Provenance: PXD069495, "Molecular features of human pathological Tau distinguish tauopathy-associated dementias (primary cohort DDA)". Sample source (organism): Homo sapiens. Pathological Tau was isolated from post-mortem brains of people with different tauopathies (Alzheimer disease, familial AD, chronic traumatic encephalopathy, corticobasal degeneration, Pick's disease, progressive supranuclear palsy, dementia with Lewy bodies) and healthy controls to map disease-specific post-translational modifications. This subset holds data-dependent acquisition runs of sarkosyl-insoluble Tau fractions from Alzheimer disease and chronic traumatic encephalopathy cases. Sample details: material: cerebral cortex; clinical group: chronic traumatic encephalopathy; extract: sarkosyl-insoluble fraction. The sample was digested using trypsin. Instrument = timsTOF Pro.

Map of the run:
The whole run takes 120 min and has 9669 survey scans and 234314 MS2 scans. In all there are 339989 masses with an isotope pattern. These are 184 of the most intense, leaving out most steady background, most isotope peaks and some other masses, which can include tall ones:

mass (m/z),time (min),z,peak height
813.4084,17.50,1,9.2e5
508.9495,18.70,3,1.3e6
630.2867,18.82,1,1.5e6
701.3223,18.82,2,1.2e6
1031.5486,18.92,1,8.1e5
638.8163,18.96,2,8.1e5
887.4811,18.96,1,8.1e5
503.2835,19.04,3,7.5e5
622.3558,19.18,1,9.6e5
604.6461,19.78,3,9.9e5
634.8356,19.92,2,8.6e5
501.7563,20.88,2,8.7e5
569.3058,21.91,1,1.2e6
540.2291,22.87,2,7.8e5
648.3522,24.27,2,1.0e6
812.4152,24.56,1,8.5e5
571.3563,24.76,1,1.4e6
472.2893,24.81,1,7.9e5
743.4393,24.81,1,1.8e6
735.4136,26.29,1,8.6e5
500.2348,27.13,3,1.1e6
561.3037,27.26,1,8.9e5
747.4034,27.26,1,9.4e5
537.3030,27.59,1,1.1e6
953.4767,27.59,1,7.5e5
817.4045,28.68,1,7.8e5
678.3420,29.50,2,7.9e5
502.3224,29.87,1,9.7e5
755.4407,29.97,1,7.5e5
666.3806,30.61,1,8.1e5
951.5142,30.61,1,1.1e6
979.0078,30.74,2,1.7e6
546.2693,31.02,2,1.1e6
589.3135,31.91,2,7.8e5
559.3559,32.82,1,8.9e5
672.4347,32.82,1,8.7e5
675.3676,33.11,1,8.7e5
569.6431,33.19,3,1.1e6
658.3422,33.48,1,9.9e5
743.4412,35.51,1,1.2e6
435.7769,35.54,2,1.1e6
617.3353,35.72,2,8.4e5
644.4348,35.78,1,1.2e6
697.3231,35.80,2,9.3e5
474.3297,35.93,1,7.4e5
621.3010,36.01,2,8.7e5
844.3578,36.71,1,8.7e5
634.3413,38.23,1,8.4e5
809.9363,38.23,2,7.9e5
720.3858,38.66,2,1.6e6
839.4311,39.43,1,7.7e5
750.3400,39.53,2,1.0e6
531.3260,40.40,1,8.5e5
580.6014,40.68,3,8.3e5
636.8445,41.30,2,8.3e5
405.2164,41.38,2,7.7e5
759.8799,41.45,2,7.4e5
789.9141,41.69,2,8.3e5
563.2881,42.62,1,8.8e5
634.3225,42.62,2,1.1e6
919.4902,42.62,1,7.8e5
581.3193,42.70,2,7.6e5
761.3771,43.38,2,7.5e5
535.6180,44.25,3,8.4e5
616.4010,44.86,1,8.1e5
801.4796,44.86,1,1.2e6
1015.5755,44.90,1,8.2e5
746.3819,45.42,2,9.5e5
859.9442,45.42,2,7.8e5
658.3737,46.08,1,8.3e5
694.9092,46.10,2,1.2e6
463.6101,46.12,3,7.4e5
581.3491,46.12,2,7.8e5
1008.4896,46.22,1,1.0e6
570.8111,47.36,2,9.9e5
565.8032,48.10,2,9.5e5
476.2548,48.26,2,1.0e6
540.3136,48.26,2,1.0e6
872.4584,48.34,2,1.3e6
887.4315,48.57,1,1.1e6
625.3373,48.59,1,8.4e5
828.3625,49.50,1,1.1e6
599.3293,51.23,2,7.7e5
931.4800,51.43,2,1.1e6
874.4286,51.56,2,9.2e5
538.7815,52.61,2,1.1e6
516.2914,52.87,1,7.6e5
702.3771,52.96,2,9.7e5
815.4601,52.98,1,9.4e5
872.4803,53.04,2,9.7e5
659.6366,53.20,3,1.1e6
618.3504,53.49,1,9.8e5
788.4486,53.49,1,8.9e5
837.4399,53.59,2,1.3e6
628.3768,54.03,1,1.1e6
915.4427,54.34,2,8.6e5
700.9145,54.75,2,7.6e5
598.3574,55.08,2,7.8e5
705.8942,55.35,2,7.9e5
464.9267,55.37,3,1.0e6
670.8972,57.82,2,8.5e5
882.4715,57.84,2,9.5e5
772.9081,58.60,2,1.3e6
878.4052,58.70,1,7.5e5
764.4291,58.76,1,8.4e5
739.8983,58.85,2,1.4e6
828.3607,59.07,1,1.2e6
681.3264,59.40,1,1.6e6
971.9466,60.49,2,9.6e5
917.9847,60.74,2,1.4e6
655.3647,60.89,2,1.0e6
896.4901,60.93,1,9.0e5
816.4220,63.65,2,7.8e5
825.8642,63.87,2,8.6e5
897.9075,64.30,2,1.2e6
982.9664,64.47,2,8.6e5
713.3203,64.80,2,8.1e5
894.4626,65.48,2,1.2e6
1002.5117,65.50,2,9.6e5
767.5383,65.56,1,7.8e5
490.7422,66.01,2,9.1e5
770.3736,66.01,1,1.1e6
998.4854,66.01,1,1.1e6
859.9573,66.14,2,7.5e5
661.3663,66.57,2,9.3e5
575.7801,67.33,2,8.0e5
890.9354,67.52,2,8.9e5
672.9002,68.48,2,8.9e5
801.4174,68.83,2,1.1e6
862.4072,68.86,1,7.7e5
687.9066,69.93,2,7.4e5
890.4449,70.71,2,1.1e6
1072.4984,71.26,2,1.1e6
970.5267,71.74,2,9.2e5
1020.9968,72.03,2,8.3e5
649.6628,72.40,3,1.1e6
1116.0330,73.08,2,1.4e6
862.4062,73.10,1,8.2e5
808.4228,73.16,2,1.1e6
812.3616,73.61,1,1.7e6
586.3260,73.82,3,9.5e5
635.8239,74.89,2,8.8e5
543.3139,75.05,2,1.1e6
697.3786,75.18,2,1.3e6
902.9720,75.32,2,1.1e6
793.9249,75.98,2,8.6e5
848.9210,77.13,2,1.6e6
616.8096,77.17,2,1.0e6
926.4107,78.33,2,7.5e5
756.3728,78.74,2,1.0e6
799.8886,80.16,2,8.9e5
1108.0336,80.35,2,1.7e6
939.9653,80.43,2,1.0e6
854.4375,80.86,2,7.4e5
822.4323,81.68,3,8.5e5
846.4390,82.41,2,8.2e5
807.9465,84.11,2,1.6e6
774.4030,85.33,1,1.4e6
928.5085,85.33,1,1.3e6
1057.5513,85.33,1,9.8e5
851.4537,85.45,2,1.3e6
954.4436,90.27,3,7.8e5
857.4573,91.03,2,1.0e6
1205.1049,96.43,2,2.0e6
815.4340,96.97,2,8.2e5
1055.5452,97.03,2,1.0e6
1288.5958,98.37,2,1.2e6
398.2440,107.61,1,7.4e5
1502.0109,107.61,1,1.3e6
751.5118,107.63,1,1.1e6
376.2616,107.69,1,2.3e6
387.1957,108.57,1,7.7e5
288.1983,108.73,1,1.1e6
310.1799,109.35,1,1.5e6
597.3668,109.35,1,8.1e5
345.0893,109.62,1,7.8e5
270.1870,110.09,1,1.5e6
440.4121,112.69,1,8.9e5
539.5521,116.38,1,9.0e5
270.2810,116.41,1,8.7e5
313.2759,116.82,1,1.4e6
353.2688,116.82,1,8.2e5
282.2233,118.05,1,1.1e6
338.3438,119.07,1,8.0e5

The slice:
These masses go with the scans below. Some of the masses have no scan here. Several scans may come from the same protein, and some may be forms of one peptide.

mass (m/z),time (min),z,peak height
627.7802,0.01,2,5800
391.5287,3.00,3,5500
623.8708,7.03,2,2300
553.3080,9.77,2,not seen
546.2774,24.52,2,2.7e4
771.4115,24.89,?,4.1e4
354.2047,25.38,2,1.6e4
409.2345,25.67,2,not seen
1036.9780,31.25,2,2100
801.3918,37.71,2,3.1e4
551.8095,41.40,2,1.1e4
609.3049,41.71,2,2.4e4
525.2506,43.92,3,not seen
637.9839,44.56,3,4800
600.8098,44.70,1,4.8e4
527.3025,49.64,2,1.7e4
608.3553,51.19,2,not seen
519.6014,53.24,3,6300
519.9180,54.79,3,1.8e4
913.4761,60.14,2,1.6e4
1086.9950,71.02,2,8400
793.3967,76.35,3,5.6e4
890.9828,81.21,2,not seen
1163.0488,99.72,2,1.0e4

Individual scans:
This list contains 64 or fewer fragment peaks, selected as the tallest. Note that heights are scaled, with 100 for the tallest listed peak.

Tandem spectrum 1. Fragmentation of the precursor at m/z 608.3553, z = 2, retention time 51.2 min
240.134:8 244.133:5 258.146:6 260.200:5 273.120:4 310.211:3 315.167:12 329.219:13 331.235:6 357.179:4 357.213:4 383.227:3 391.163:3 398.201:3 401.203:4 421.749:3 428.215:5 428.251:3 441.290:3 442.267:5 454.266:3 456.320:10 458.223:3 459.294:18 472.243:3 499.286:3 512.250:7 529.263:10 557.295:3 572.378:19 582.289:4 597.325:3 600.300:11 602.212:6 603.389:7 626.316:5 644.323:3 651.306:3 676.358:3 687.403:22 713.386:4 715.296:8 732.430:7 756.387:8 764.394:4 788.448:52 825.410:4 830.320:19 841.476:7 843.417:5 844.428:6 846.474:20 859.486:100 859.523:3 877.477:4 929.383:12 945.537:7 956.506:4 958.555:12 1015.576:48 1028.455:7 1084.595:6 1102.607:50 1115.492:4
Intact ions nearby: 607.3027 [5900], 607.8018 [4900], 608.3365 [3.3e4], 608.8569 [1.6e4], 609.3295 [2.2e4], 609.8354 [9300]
Matched peaks:
260.200	y2
331.235	y3
459.294	y4
572.378	y5
687.403	y6
788.448	y7
859.486	y8
958.555	y9
1015.576	y10
1102.607	y11
258.146	b3
357.213	b4
428.251	b5
644.323	b7
956.506	b10
442.267	y4-NH3
841.476	y8-H2O
499.286	y10-H2O 2+
1084.595	y11-H2O
240.134	b3-H2O
626.316	b7-H2O
329.219	a4
315.167	internal SGVA
357.179	internal DIQ
401.203	internal ATDI
428.215	internal DIQA
458.223	internal TDIQ
Sequence: ISGVATDIQALK
Confidence: 0.99
Lower-ranked matches: n/a
From: Active breakpoint cluster region-related protein (ABR, Q12979)
Likely co-fragmented peptide: SANVNEFPVLK, 2+, precursor 609.33. Ions: b3 273.120, y4 456.320, y5 603.389, y6 732.430, y7 846.474, y8 945.537

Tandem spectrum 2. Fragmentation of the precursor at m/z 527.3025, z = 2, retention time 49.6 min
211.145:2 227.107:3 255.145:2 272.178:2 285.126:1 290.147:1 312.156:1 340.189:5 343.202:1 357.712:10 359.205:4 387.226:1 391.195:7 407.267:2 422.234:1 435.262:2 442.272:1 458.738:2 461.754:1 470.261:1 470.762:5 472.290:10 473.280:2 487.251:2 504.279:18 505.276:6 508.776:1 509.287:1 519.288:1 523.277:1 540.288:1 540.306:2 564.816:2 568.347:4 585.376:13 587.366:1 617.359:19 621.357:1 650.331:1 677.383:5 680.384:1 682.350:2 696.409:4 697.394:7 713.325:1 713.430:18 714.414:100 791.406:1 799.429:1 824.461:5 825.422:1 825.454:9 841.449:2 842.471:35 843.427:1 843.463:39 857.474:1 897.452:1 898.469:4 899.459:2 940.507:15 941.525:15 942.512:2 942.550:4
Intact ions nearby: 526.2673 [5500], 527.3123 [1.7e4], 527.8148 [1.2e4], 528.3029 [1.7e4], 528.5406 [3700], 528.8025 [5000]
Matched peaks:
290.147	y2
391.195	y3
504.279	y4
617.359	y5
714.414	y6
357.712	y6 2+
843.463	y7
422.234	y7 2+
940.507	y8
470.762	y8 2+
211.145	b2
340.189	b3
487.251	y4-NH3
696.409	y6-H2O
697.394	y6-NH3
825.454	y7-H2O
461.754	y8-H2O 2+
540.306	internal PLLTD
Sequence: LPEPLLTDR
Confidence: 0.99
Lower-ranked matches: n/a
From: Active breakpoint cluster region-related protein (ABR, Q12979)

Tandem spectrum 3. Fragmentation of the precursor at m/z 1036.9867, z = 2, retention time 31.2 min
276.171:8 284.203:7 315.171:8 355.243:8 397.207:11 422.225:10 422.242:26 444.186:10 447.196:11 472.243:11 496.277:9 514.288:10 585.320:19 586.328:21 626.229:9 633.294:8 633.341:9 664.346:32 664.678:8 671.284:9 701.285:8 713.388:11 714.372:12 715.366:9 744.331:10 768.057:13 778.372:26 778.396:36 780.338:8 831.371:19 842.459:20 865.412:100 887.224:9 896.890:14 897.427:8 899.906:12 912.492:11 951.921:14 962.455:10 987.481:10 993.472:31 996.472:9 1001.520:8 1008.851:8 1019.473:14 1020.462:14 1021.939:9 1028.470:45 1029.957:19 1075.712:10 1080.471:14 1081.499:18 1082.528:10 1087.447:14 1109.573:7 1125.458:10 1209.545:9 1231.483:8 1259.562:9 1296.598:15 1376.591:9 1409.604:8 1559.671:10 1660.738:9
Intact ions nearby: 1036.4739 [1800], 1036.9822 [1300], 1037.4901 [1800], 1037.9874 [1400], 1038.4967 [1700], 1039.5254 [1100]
Matched peaks:
422.242	y3
664.346	y5
778.372	y6
865.412	y7
1231.483	y10
1559.671	y13
780.338	y13 2+
1660.738	y14
951.921	y16 2+
514.288	b5
585.320	b6
714.372	b7
842.459	b8
993.472	b9
1080.471	b10
1409.604	b13
899.906	b16 2+
671.284	y11-H2O 2+
496.277	b5-H2O
1028.470	precursor-NH3 2+
Sequence: VALETAEKC[Trioxidation]SQSNNQFQK
Confidence: 0.90
Lower-ranked matches: n/a
From: Active breakpoint cluster region-related protein (ABR, Q12979)

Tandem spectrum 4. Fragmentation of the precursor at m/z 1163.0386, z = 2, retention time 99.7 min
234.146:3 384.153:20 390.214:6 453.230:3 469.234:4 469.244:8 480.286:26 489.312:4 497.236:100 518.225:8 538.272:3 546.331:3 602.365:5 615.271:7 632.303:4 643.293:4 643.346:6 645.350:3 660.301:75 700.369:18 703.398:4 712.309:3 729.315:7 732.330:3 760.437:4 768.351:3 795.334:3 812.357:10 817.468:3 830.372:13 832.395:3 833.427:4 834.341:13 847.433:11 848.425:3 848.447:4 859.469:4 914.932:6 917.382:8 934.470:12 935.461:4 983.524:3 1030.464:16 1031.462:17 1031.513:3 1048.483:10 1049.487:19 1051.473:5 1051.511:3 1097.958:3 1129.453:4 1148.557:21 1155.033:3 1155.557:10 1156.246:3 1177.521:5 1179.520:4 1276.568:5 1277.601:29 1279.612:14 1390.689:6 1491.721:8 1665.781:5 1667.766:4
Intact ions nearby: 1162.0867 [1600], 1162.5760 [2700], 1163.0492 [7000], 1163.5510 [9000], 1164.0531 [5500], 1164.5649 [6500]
Matched peaks:
234.146	y2
480.286	y4
643.346	y5
700.369	y6
847.433	y7
934.470	y8
1049.487	y9
1148.557	y10
1277.601	y11
1390.689	y12
1491.721	y13
1665.781	y14
914.932	y15 2+
384.153	b4
497.236	b5
660.301	b6
834.341	b7
1048.483	b9
1177.521	b10
1276.568	b11
917.382	b8-H2O
1030.464	b9-H2O
1031.462	b9-NH3
469.244	a5
632.303	a6
518.225	internal C[Propionamide]TLE
Sequence: [Gln->pyro-Glu]-QSANLYC[Propionamide]TLEVDSFGYFVSK
Confidence: 0.99
Lower-ranked matches: n/a
From: Active breakpoint cluster region-related protein (ABR, Q12979)

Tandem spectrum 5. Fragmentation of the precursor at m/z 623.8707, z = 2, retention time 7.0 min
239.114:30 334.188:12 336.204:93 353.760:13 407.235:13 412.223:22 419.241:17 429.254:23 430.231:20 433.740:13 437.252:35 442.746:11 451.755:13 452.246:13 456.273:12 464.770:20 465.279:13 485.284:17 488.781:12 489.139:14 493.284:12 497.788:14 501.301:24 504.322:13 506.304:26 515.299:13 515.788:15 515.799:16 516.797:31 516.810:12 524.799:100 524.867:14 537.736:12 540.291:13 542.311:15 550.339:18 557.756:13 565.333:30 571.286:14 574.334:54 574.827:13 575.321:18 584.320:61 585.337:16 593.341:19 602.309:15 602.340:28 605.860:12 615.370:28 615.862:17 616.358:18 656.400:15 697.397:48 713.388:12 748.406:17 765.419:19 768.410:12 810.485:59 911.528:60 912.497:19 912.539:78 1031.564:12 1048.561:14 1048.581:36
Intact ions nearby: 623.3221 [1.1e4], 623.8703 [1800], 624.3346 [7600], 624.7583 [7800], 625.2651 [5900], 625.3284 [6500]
Matched peaks:
584.320	y5
697.397	y6
810.485	y7
911.528	y8
456.273	y8 2+
1048.581	y9
524.799	y9 2+
574.334	y10 2+
336.204	b3
437.252	b4
550.339	b5
464.770	b8 2+
515.299	b9 2+
429.254	y4-H2O
430.231	y4-NH3
1031.564	y9-NH3
515.788	y9-H2O 2+
565.333	y10-H2O 2+
419.241	b4-H2O
542.311	b10-NH3 2+
239.114	internal HT
515.799	b9 2+ iso1
Sequence: VVHTILHQTAK
Confidence: 0.99
Lower-ranked matches: n/a
From: Deubiquitinating protein VCPIP1 (VCPIP1, Q96JH7)

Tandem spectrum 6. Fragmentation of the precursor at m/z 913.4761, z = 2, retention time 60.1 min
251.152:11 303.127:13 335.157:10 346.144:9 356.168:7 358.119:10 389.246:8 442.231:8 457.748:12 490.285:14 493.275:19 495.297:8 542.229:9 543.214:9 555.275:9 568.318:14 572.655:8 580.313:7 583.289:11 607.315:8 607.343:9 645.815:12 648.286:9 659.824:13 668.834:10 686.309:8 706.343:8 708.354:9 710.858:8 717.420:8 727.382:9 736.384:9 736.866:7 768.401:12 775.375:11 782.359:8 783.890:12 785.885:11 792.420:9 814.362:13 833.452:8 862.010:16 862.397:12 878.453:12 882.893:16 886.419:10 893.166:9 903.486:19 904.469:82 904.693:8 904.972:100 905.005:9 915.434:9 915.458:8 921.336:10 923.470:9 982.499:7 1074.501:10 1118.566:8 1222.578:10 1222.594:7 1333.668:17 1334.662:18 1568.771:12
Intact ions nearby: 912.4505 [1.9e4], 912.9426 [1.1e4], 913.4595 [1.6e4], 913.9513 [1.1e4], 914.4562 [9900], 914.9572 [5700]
Matched peaks:
389.246	y3
490.285	y4
717.420	y6
903.486	y7
1118.566	y9
1333.668	y11
792.420	y13 2+
493.275	b4
580.313	b5
708.354	b6
923.470	b8
555.275	b9 2+
668.834	b11 2+
783.890	b13 2+
659.824	b11-H2O 2+
710.858	b12-NH3 2+
775.375	b13-NH3 2+
904.469	precursor-H2O 2+
904.972	precursor-NH3 2+
251.152	internal LH
1334.662	y11 iso1
Sequence: ELLHSQNTWLNTELK
Confidence: 0.99
Lower-ranked matches: n/a
From: Nucleoprotein TPR (TPR, P12270)

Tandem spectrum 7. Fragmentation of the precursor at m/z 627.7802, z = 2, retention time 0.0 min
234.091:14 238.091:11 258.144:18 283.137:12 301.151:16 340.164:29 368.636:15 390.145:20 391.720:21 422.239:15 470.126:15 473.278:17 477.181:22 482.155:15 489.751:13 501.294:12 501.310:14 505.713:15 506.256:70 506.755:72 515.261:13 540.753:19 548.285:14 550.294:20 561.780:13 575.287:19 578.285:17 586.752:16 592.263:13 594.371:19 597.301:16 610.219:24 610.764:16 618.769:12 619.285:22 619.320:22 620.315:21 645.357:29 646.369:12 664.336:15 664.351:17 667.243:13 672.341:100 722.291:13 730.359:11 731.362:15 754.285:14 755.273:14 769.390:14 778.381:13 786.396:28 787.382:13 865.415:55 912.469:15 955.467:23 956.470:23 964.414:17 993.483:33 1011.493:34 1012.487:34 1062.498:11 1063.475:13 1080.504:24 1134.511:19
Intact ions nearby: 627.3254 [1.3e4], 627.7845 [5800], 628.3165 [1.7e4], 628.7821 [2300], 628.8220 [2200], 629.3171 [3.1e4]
Against scan 3, this peptide measures about 818.41 Da lighter. Shared peaks include scan 3's y3, y5, y6 and y7.
Matched peaks:
422.239	y3
550.294	y4
664.336	y5
778.381	y6
865.415	y7
993.483	y8
1080.504	y9
540.753	y9 2+
390.145	b3
477.181	b4
258.144	y2-NH3
1062.498	y9-H2O
1063.475	y9-NH3
234.091	a2
618.769	precursor-H2O 2+
Sequence: C[Propionamide]SQSNNQFQK
Confidence: 0.99
Lower-ranked matches: n/a
From: Active breakpoint cluster region-related protein (ABR, Q12979)

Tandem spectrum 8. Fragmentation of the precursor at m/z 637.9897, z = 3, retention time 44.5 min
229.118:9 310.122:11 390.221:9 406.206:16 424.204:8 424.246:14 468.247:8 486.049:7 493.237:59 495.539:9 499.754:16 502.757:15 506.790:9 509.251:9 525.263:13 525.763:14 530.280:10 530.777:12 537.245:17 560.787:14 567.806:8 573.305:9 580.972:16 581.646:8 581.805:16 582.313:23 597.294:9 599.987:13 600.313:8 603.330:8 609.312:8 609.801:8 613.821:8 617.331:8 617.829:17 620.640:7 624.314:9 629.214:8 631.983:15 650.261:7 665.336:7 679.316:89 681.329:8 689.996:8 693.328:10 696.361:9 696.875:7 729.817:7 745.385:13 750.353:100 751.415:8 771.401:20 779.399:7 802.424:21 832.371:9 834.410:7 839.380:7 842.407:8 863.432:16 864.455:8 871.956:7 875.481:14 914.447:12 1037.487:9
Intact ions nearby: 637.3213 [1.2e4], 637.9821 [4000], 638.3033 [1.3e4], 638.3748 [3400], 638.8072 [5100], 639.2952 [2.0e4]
Matched peaks:
406.206	y4
493.237	y5
679.316	y6
750.353	y7
863.432	y8
1037.487	y9
624.314	y11 2+
745.385	y13 2+
537.245	b5
665.336	b6
875.481	b8
525.263	b9 2+
581.805	b10 2+
617.331	b11 2+
509.251	a5
631.983	precursor-H2O 3+
525.763	b9 2+ iso1
Sequence: DGHLNKPIC[Propionamide]IAWSSSGR
Confidence: 0.99
Lower-ranked matches: n/a
From: Deubiquitinating protein VCPIP1 (VCPIP1, Q96JH7)

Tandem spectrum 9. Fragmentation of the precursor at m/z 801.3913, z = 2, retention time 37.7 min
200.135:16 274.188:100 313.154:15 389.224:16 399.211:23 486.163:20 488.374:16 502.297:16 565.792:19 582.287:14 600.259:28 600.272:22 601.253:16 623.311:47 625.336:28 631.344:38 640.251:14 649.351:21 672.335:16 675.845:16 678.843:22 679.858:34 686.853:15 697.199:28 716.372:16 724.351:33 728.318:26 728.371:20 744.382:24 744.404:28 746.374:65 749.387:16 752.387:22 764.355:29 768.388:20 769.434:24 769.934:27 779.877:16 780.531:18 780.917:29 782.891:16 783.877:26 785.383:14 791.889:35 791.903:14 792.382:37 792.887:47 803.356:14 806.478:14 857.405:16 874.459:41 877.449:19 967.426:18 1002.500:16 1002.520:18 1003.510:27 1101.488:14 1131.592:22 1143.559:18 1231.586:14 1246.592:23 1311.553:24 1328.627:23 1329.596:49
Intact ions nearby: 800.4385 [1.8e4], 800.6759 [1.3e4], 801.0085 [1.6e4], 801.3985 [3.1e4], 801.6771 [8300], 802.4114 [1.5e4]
Matched peaks:
274.188	y2
502.297	y4
631.344	y5
746.374	y6
874.459	y7
1002.520	y8
565.792	y9 2+
623.311	y10 2+
679.858	y11 2+
600.259	b6
728.318	b7
728.371	y6-H2O
1311.553	b12-NH3
792.382	precursor-H2O 2+
792.887	precursor-NH3 2+
Sequence: N[Deamidated]GALDQQKDELDVR
Confidence: 0.98
Lower-ranked matches: n/a
From: Nucleoprotein TPR (TPR, P12270)

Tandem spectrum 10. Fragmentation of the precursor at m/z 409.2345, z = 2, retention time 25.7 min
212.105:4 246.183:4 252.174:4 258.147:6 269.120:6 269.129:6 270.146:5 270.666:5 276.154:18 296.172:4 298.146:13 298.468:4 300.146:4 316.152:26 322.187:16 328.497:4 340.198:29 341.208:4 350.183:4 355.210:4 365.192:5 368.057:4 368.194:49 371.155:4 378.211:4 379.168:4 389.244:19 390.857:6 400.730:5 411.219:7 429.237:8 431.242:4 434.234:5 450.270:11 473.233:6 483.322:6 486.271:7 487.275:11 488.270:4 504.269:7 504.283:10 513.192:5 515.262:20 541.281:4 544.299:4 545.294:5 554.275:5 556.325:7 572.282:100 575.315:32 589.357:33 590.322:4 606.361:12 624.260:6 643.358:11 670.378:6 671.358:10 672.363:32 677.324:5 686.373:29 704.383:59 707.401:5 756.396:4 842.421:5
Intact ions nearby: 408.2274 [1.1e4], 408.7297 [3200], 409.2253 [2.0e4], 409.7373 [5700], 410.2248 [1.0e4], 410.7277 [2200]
Matched peaks:
276.154	y2
389.244	y3
589.357	y5
704.383	y6
429.237	b4
671.358	b6
258.147	y2-H2O
686.373	y6-H2O
411.219	b4-H2O
400.730	precursor-NH3 2+
316.152	internal DTV
Sequence: LDTVLEK
Confidence: 0.75
Lower-ranked matches: n/a

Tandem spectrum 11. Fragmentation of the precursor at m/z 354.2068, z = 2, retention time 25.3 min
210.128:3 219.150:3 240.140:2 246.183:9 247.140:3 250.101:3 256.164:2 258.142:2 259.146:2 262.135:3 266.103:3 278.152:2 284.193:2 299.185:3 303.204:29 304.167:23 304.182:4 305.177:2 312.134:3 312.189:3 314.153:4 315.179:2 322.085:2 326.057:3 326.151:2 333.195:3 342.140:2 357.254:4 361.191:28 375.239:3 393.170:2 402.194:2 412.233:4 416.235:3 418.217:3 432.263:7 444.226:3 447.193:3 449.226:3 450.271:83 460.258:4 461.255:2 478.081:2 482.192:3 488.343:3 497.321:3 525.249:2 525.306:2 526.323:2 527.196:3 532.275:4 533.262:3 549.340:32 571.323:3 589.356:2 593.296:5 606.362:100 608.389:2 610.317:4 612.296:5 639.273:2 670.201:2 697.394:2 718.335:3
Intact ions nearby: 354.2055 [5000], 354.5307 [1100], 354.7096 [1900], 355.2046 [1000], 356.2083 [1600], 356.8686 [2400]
Matched peaks:
246.183	y2
303.204	y3
450.271	y4
549.340	y5
606.362	y6
258.142	b3
432.263	y4-H2O
444.226	b5-H2O
304.167	internal GVF
Sequence: TGVFGVK
Confidence: 0.98
Lower-ranked matches: n/a
From: Active breakpoint cluster region-related protein (ABR, Q12979) (or a close relative)

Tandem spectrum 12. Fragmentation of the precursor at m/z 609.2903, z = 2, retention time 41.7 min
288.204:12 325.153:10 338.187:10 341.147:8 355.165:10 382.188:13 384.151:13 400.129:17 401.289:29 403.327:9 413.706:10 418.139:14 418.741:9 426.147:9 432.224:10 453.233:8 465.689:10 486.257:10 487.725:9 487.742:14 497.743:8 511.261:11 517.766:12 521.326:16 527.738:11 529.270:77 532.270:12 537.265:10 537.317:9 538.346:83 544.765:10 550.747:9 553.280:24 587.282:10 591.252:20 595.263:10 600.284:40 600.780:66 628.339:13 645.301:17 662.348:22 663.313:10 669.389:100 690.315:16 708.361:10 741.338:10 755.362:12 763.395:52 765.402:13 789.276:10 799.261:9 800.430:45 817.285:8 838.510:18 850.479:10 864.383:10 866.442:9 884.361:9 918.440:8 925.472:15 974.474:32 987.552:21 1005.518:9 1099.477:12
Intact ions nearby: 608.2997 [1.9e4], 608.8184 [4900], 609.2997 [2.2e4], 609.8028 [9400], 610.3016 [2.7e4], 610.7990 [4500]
Matched peaks:
288.204	y2
401.289	y3
538.346	y4
669.389	y5
800.430	y6
974.474	y7
487.742	y7 2+
544.765	y8 2+
418.139	b3
817.285	b6
465.689	b7 2+
521.326	y4-NH3
400.129	b3-H2O
799.261	b6-H2O
600.284	precursor-H2O 2+
600.780	precursor-NH3 2+
Sequence: ENC[Propionamide]MMHLLR
Confidence: 0.99
Lower-ranked matches: n/a
From: Active breakpoint cluster region-related protein (ABR, Q12979)

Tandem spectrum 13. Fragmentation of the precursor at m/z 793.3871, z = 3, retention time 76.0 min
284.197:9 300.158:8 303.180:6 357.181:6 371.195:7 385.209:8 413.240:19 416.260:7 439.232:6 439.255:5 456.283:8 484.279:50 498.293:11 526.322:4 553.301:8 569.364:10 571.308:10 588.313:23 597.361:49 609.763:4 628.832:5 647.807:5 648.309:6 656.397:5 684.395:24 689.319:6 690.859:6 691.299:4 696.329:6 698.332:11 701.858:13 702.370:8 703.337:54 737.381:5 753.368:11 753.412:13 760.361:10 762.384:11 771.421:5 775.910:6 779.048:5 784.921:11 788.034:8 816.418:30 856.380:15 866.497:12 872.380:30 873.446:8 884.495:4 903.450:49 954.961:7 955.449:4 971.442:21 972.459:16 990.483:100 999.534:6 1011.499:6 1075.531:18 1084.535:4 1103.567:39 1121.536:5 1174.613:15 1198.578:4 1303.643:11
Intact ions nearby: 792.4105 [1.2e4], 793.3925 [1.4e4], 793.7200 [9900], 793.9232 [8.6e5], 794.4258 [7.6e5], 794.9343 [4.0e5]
Matched peaks:
698.332	y6
872.380	y7
971.442	y8
1084.535	y9
1198.578	y10
856.380	b7
647.807	b11 2+
648.309	y11-NH3 2+
753.368	y13-NH3 2+
691.299	b6-H2O
Sequence: TDKNYSFPLNNLVC[Propionamide]SYDSVK
Confidence: 0.90
Lower-ranked matches: n/a
From: Deubiquitinating protein VCPIP1 (VCPIP1, Q96JH7)
Likely co-fragmented peptide: LAVEALSSLDGDLAGR, 2+, precursor 793.92. Ions: b3 284.197, b4 413.240, y4 416.260, b5 484.279, y6 588.313, b6 597.361, b7 684.395, y7 703.337, b8 771.421, y8 816.418, y9 903.450, y10 990.483, b10 999.534, y11 1103.567, y13 1303.643

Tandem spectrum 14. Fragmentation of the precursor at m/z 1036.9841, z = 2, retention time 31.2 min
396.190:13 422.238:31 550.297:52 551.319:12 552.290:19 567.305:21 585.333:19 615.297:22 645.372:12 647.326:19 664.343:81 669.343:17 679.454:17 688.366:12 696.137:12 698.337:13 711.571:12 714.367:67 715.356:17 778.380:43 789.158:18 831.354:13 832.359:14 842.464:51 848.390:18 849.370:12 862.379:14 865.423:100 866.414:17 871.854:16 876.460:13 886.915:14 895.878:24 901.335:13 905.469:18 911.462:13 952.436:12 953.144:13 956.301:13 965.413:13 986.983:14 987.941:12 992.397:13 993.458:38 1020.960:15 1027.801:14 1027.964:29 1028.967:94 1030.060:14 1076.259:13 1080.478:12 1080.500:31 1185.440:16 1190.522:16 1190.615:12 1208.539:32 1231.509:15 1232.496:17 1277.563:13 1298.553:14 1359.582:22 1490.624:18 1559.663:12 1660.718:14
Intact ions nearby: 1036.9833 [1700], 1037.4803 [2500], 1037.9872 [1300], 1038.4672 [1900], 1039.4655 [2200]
The same precursor as scan 3 and at about the same time. The peaks in common include that scan's b10, y3, y5, y6, y7, y10, y13 and y14.
Matched peaks:
422.238	y3
550.297	y4
664.343	y5
778.380	y6
865.423	y7
1080.500	y9
1231.509	y10
1359.582	y11
1559.663	y13
1660.718	y14
585.333	b6
714.367	b7
842.464	b8
993.458	b9
1080.478	b10
1208.539	b11
647.326	y5-NH3
848.390	y7-NH3
567.305	b6-H2O
1190.522	b11-H2O
1277.563	b12-H2O
1027.964	precursor-H2O 2+
Sequence: VALETAEKC[Trioxidation]SQSNNQFQK
Confidence: 0.90
Lower-ranked matches: n/a
From: Active breakpoint cluster region-related protein (ABR, Q12979)

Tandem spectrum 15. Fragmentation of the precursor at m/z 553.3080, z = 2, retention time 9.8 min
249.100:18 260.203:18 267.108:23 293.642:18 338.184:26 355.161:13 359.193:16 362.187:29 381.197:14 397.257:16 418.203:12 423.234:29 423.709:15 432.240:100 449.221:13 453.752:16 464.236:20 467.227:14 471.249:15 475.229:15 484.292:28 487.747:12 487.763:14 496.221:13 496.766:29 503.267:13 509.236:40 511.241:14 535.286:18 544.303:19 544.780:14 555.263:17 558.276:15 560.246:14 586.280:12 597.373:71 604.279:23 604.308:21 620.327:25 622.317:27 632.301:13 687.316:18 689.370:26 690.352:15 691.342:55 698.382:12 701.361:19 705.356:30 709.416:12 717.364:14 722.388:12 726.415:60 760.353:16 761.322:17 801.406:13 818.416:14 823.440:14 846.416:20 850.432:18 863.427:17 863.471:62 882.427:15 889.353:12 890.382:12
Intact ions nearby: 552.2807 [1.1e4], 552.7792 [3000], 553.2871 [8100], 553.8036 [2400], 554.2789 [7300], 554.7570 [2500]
Matched peaks:
397.257	y3
484.292	y4
597.373	y5
726.415	y6
863.471	y7
432.240	y7 2+
496.766	y8 2+
509.236	b4
622.317	b5
846.416	b7
423.709	b7 2+
423.234	y7-H2O 2+
487.763	y8-H2O 2+
362.187	b3-H2O
604.308	b5-H2O
691.342	b6-H2O
471.249	b8-H2O 2+
818.416	a7
544.303	precursor-H2O 2+
249.100	internal EH-H2O
267.108	internal EH
338.184	internal ISH
467.227	internal HEIS
Sequence: LEHEISHLK
Confidence: 0.99
Lower-ranked matches: n/a
From: Nucleoprotein TPR (TPR, P12270)

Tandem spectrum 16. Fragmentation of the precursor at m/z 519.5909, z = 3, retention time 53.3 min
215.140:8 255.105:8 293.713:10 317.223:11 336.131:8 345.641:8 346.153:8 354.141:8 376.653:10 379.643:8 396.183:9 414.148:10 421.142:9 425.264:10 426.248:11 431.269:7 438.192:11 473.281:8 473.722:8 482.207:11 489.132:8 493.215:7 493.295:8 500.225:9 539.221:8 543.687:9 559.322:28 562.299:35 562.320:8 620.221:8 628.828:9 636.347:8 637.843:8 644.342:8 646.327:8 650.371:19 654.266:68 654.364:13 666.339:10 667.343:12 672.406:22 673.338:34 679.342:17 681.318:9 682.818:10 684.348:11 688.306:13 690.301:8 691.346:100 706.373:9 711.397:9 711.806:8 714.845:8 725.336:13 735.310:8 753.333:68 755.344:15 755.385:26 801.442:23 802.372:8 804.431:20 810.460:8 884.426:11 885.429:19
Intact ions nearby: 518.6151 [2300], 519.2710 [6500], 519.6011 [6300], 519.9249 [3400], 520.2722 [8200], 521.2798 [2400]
Matched peaks:
317.223	y3
431.269	y4
562.299	y5
691.346	y6
804.431	y7
628.828	y11 2+
438.192	b3
654.266	b5
753.333	b6
673.338	y6-H2O
735.310	b6-H2O
725.336	a6
336.131	internal HTD-H2O
354.141	internal HTD
Sequence: NWHTDVIEMNGIK
Confidence: 0.99
Lower-ranked matches: n/a
From: Active breakpoint cluster region-related protein (ABR, Q12979)

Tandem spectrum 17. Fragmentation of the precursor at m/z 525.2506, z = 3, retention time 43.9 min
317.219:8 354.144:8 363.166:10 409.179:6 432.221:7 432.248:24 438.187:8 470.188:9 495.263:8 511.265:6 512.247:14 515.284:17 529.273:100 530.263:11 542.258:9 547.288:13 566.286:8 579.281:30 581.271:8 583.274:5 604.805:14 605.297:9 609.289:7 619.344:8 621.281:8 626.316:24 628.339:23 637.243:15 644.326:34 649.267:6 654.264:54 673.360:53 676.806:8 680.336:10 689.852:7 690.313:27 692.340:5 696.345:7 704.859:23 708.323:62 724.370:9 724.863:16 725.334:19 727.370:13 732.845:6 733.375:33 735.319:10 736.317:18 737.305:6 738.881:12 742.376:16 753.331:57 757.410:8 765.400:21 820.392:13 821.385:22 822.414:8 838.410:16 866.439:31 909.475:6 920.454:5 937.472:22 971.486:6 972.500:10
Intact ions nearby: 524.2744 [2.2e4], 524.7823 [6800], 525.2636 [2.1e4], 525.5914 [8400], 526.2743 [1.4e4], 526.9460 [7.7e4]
Relative to scan 16, the neutral mass is about 16.98 Da heavier. The peaks in common include scan 16's b3, b5, b6 and y3. Moved by the same mass: that scan's y5 to 579.281, y6 to 708.323.
Matched peaks:
317.219	y3
432.248	y4
579.281	y5
708.323	y6
438.187	b3
654.264	b5
753.331	b6
515.284	y5-CH4SO
644.326	y6-CH4SO
690.313	y6-H2O
757.410	y7-CH4SO
735.319	b6-H2O
649.267	b11-NH3 2+
725.334	a6
354.144	internal HTD
Sequence: NWHTDVIEM[Oxidation]N[Deamidated]GIK
Confidence: 0.98
Lower-ranked matches: n/a
From: Active breakpoint cluster region-related protein (ABR, Q12979)

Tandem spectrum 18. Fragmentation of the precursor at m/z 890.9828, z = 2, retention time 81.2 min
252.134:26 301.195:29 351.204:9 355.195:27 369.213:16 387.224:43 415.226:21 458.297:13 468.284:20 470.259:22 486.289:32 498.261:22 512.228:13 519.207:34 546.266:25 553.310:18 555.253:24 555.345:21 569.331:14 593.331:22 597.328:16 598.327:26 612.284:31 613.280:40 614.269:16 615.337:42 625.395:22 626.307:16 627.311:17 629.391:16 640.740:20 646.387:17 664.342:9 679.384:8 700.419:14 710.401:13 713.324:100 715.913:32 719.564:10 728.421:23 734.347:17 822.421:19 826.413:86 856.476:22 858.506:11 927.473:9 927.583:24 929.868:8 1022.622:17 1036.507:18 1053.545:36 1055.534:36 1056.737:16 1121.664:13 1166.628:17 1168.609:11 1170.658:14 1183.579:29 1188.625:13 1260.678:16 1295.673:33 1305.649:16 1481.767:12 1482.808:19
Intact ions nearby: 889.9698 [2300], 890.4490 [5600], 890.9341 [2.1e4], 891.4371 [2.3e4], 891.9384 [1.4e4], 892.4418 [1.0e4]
Matched peaks:
555.253	y4
612.284	y5
713.324	y6
826.413	y7
1053.545	y9
1166.628	y10
1295.673	y11
1481.767	y13
387.224	b4
486.289	b5
615.337	b6
728.421	b7
856.476	b8
1036.507	y9-NH3
369.213	b4-H2O
468.284	b5-H2O
597.328	b6-H2O
710.401	b7-H2O
458.297	a5
700.419	a7
470.259	internal VELQ
Sequence: VLSSVELQVLTGSC[Propionamide]FK
Confidence: 0.99
Lower-ranked matches: n/a
From: Active breakpoint cluster region-related protein (ABR, Q12979)

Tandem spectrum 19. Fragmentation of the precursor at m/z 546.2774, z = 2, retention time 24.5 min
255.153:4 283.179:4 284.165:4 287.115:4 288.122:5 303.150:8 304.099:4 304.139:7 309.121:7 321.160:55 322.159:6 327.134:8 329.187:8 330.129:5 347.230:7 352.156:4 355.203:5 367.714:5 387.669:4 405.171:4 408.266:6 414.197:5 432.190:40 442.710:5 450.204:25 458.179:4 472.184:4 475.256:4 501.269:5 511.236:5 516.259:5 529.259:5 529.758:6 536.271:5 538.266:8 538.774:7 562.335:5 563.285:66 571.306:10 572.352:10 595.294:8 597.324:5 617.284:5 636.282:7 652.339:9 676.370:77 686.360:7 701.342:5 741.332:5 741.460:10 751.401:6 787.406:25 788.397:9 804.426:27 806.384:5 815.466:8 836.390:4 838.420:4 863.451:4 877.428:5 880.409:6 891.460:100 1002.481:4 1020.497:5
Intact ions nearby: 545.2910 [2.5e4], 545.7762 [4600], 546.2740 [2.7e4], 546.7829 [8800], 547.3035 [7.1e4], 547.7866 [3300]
Matched peaks:
321.160	y2
450.204	y3
563.285	y4
676.370	y5
804.426	y6
891.460	y7
1020.497	y8
288.122	b3
529.259	b5
303.150	y2-H2O
304.139	y2-NH3
432.190	y3-H2O
787.406	y6-NH3
1002.481	y8-H2O
501.269	a5
Sequence: AESQLLEC[Propionamide]K
Confidence: 0.99
Lower-ranked matches: n/a
From: Nucleoprotein TPR (TPR, P12270)

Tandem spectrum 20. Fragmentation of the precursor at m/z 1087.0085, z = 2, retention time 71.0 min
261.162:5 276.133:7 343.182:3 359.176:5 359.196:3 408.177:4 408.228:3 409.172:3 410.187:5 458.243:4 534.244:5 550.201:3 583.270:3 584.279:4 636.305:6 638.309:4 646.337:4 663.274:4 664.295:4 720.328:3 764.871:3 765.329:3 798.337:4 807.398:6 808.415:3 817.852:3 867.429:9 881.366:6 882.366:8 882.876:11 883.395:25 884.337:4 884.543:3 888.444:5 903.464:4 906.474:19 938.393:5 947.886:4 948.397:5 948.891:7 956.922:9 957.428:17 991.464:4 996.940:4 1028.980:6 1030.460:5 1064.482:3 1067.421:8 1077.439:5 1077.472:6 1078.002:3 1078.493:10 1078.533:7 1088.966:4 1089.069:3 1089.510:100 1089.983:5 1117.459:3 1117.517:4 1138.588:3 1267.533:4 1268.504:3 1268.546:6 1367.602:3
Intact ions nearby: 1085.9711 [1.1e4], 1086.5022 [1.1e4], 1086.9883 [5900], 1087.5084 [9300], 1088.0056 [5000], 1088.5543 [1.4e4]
Matched peaks:
534.244	y4
938.393	y7
1067.421	y8
1267.533	y10
883.395	y16 2+
956.922	y17 2+
1030.460	y18 2+
261.162	b2
408.228	b3
807.398	b8
906.474	b9
888.444	b9-H2O
1078.002	precursor-H2O 2+
1078.493	precursor-NH3 2+
957.428	y17 2+ iso1
1268.546	y10 iso1
Sequence: LFFPASGSVSIEC[Propionamide]TEC[Propionamide]GQR
Confidence: 0.90
Lower-ranked matches: n/a
From: Deubiquitinating protein VCPIP1 (VCPIP1, Q96JH7)

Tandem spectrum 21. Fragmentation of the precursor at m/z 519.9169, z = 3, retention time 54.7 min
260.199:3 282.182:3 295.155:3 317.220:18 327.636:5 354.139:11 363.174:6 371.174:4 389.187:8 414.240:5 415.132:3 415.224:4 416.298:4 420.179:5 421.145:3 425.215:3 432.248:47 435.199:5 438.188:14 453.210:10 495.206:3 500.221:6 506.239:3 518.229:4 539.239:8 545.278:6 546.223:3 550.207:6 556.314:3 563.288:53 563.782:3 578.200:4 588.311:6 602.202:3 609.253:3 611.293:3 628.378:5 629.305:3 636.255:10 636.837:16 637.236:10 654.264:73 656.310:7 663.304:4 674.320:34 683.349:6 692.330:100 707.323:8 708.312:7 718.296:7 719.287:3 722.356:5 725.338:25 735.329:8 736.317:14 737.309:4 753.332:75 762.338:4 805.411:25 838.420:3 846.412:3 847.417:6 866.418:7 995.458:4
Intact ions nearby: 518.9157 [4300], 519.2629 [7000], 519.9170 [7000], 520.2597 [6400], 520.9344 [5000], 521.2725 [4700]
Relative to scan 16, this peptide measures about 0.98 Da heavier. Shared peaks include that scan's b3, b5, b6 and y3. Moved by the same mass, divided by the ion's charge: that scan's y4 to 432.248, y5 to 563.288, y6 to 692.330, y7 to 805.411, y11 2+ to 629.305.
Matched peaks:
260.199	y2
317.220	y3
432.248	y4
563.288	y5
692.330	y6
805.411	y7
629.305	y11 2+
722.356	y12 2+
438.188	b3
539.239	b4
654.264	b5
327.636	b5 2+
753.332	b6
866.418	b7
995.458	b8
415.224	y4-NH3
674.320	y6-H2O
420.179	b3-H2O
636.255	b5-H2O
637.236	b5-NH3
735.329	b6-H2O
736.317	b6-NH3
725.338	a6
838.420	a7
354.139	internal HTD
453.210	internal HTDV
Sequence: NWHTDVIEMN[Deamidated]GIK
Confidence: 0.99
Lower-ranked matches: n/a
From: Active breakpoint cluster region-related protein (ABR, Q12979)

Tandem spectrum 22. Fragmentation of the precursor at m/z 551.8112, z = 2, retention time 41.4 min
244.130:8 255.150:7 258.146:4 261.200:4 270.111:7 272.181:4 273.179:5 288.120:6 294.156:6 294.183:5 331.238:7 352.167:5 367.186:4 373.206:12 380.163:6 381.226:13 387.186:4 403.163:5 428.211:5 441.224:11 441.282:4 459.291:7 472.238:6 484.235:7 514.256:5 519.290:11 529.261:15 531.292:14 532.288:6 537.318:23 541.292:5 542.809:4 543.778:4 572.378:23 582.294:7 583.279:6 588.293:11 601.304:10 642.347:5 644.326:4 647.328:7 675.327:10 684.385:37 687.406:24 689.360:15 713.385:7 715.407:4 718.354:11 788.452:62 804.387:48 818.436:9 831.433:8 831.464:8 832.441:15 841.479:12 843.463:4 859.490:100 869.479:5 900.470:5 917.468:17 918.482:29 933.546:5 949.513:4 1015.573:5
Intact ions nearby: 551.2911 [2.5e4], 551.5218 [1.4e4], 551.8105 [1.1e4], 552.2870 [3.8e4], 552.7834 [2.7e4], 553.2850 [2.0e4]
Against scan 1, this peptide measures about 113.09 Da lighter. Shared peaks include scan 1's y3, y4, y5, y6, y7, y8 and y10. Shifted by that mass: scan 1's b4 to 244.130 (b3 here).
Matched peaks:
331.238	y3
459.291	y4
572.378	y5
687.406	y6
788.452	y7
859.490	y8
1015.573	y10
244.130	b3
644.326	b7
441.282	y4-H2O
841.479	y8-H2O
542.809	precursor-H2O 2+
270.111	internal ATD-H2O
288.120	internal ATD
387.186	internal VATD
Sequence: SGVATDIQALK
Confidence: 0.99
Lower-ranked matches: n/a
From: Active breakpoint cluster region-related protein (ABR, Q12979) (or a close relative)

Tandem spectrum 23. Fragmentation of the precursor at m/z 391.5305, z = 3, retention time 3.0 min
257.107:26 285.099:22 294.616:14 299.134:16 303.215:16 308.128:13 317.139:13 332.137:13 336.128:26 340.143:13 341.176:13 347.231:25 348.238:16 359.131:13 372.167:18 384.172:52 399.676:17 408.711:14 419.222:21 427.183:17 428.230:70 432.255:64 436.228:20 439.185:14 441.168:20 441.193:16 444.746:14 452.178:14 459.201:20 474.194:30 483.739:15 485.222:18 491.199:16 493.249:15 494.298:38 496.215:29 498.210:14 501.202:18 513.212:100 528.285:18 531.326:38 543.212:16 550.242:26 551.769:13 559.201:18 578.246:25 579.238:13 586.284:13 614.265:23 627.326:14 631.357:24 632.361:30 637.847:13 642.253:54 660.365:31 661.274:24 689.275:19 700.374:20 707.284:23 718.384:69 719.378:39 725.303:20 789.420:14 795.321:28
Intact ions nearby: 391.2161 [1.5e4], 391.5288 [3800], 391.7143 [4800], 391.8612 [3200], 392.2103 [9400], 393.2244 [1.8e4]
Matched peaks: nothing assigned
Sequence: unassigned

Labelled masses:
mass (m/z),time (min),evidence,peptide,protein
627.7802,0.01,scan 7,C[Propionamide]SQSNNQFQK,ABR
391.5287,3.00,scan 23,unknown,-
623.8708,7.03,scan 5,VVHTILHQTAK,VCPIP1
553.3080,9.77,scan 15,LEHEISHLK,TPR
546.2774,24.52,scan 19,AESQLLEC[Propionamide]K,TPR
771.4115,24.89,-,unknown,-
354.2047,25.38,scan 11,TGVFGVK,ABR (or a close relative)
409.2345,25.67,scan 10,LDTVLEK (uncertain),-
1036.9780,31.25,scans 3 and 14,VALETAEKC[Trioxidation]SQSNNQFQK,ABR
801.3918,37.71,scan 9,N[Deamidated]GALDQQKDELDVR,TPR
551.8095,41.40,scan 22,SGVATDIQALK,ABR (or a close relative)
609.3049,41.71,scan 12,ENC[Propionamide]MMHLLR,ABR
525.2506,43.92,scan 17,NWHTDVIEM[Oxidation]N[Deamidated]GIK,ABR
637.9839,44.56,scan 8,DGHLNKPIC[Propionamide]IAWSSSGR,VCPIP1
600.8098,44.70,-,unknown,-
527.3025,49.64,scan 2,LPEPLLTDR,ABR
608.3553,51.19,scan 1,ISGVATDIQALK,ABR
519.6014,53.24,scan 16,NWHTDVIEMNGIK,ABR
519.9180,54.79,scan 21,NWHTDVIEMN[Deamidated]GIK,ABR
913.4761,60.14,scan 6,ELLHSQNTWLNTELK,TPR
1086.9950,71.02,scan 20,LFFPASGSVSIEC[Propionamide]TEC[Propionamide]GQR,VCPIP1
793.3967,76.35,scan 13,TDKNYSFPLNNLVC[Propionamide]SYDSVK,VCPIP1
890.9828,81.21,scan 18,VLSSVELQVLTGSC[Propionamide]FK,ABR
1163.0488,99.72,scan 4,[Gln->pyro-Glu]-QSANLYC[Propionamide]TLEVDSFGYFVSK,ABR

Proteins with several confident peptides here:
- Scans 1, 2, 3, 4, 7, 11, 12, 14, 16, 17, 18, 21 and 22: 10 peptides of Active breakpoint cluster region-related protein (ABR, Q12979). These scans cover residues 193-210, 466-481, 518-537, 607-619, 642-648, 684-695, 728-736 and 754-762 of its 859 residues. 2 of the peptides could also come from a close relative.
- Scans 5, 8, 13 and 20: 4 peptides of Deubiquitinating protein VCPIP1 (VCPIP1, Q96JH7). These scans cover residues 58-76, 336-352, 504-523 and 647-657 of its 1222 residues.
- Scans 6, 9, 15 and 19: 4 peptides of Nucleoprotein TPR (TPR, P12270). These scans cover residues 188-202, 844-852, 1120-1128 and 1585-1598 of its 2363 residues.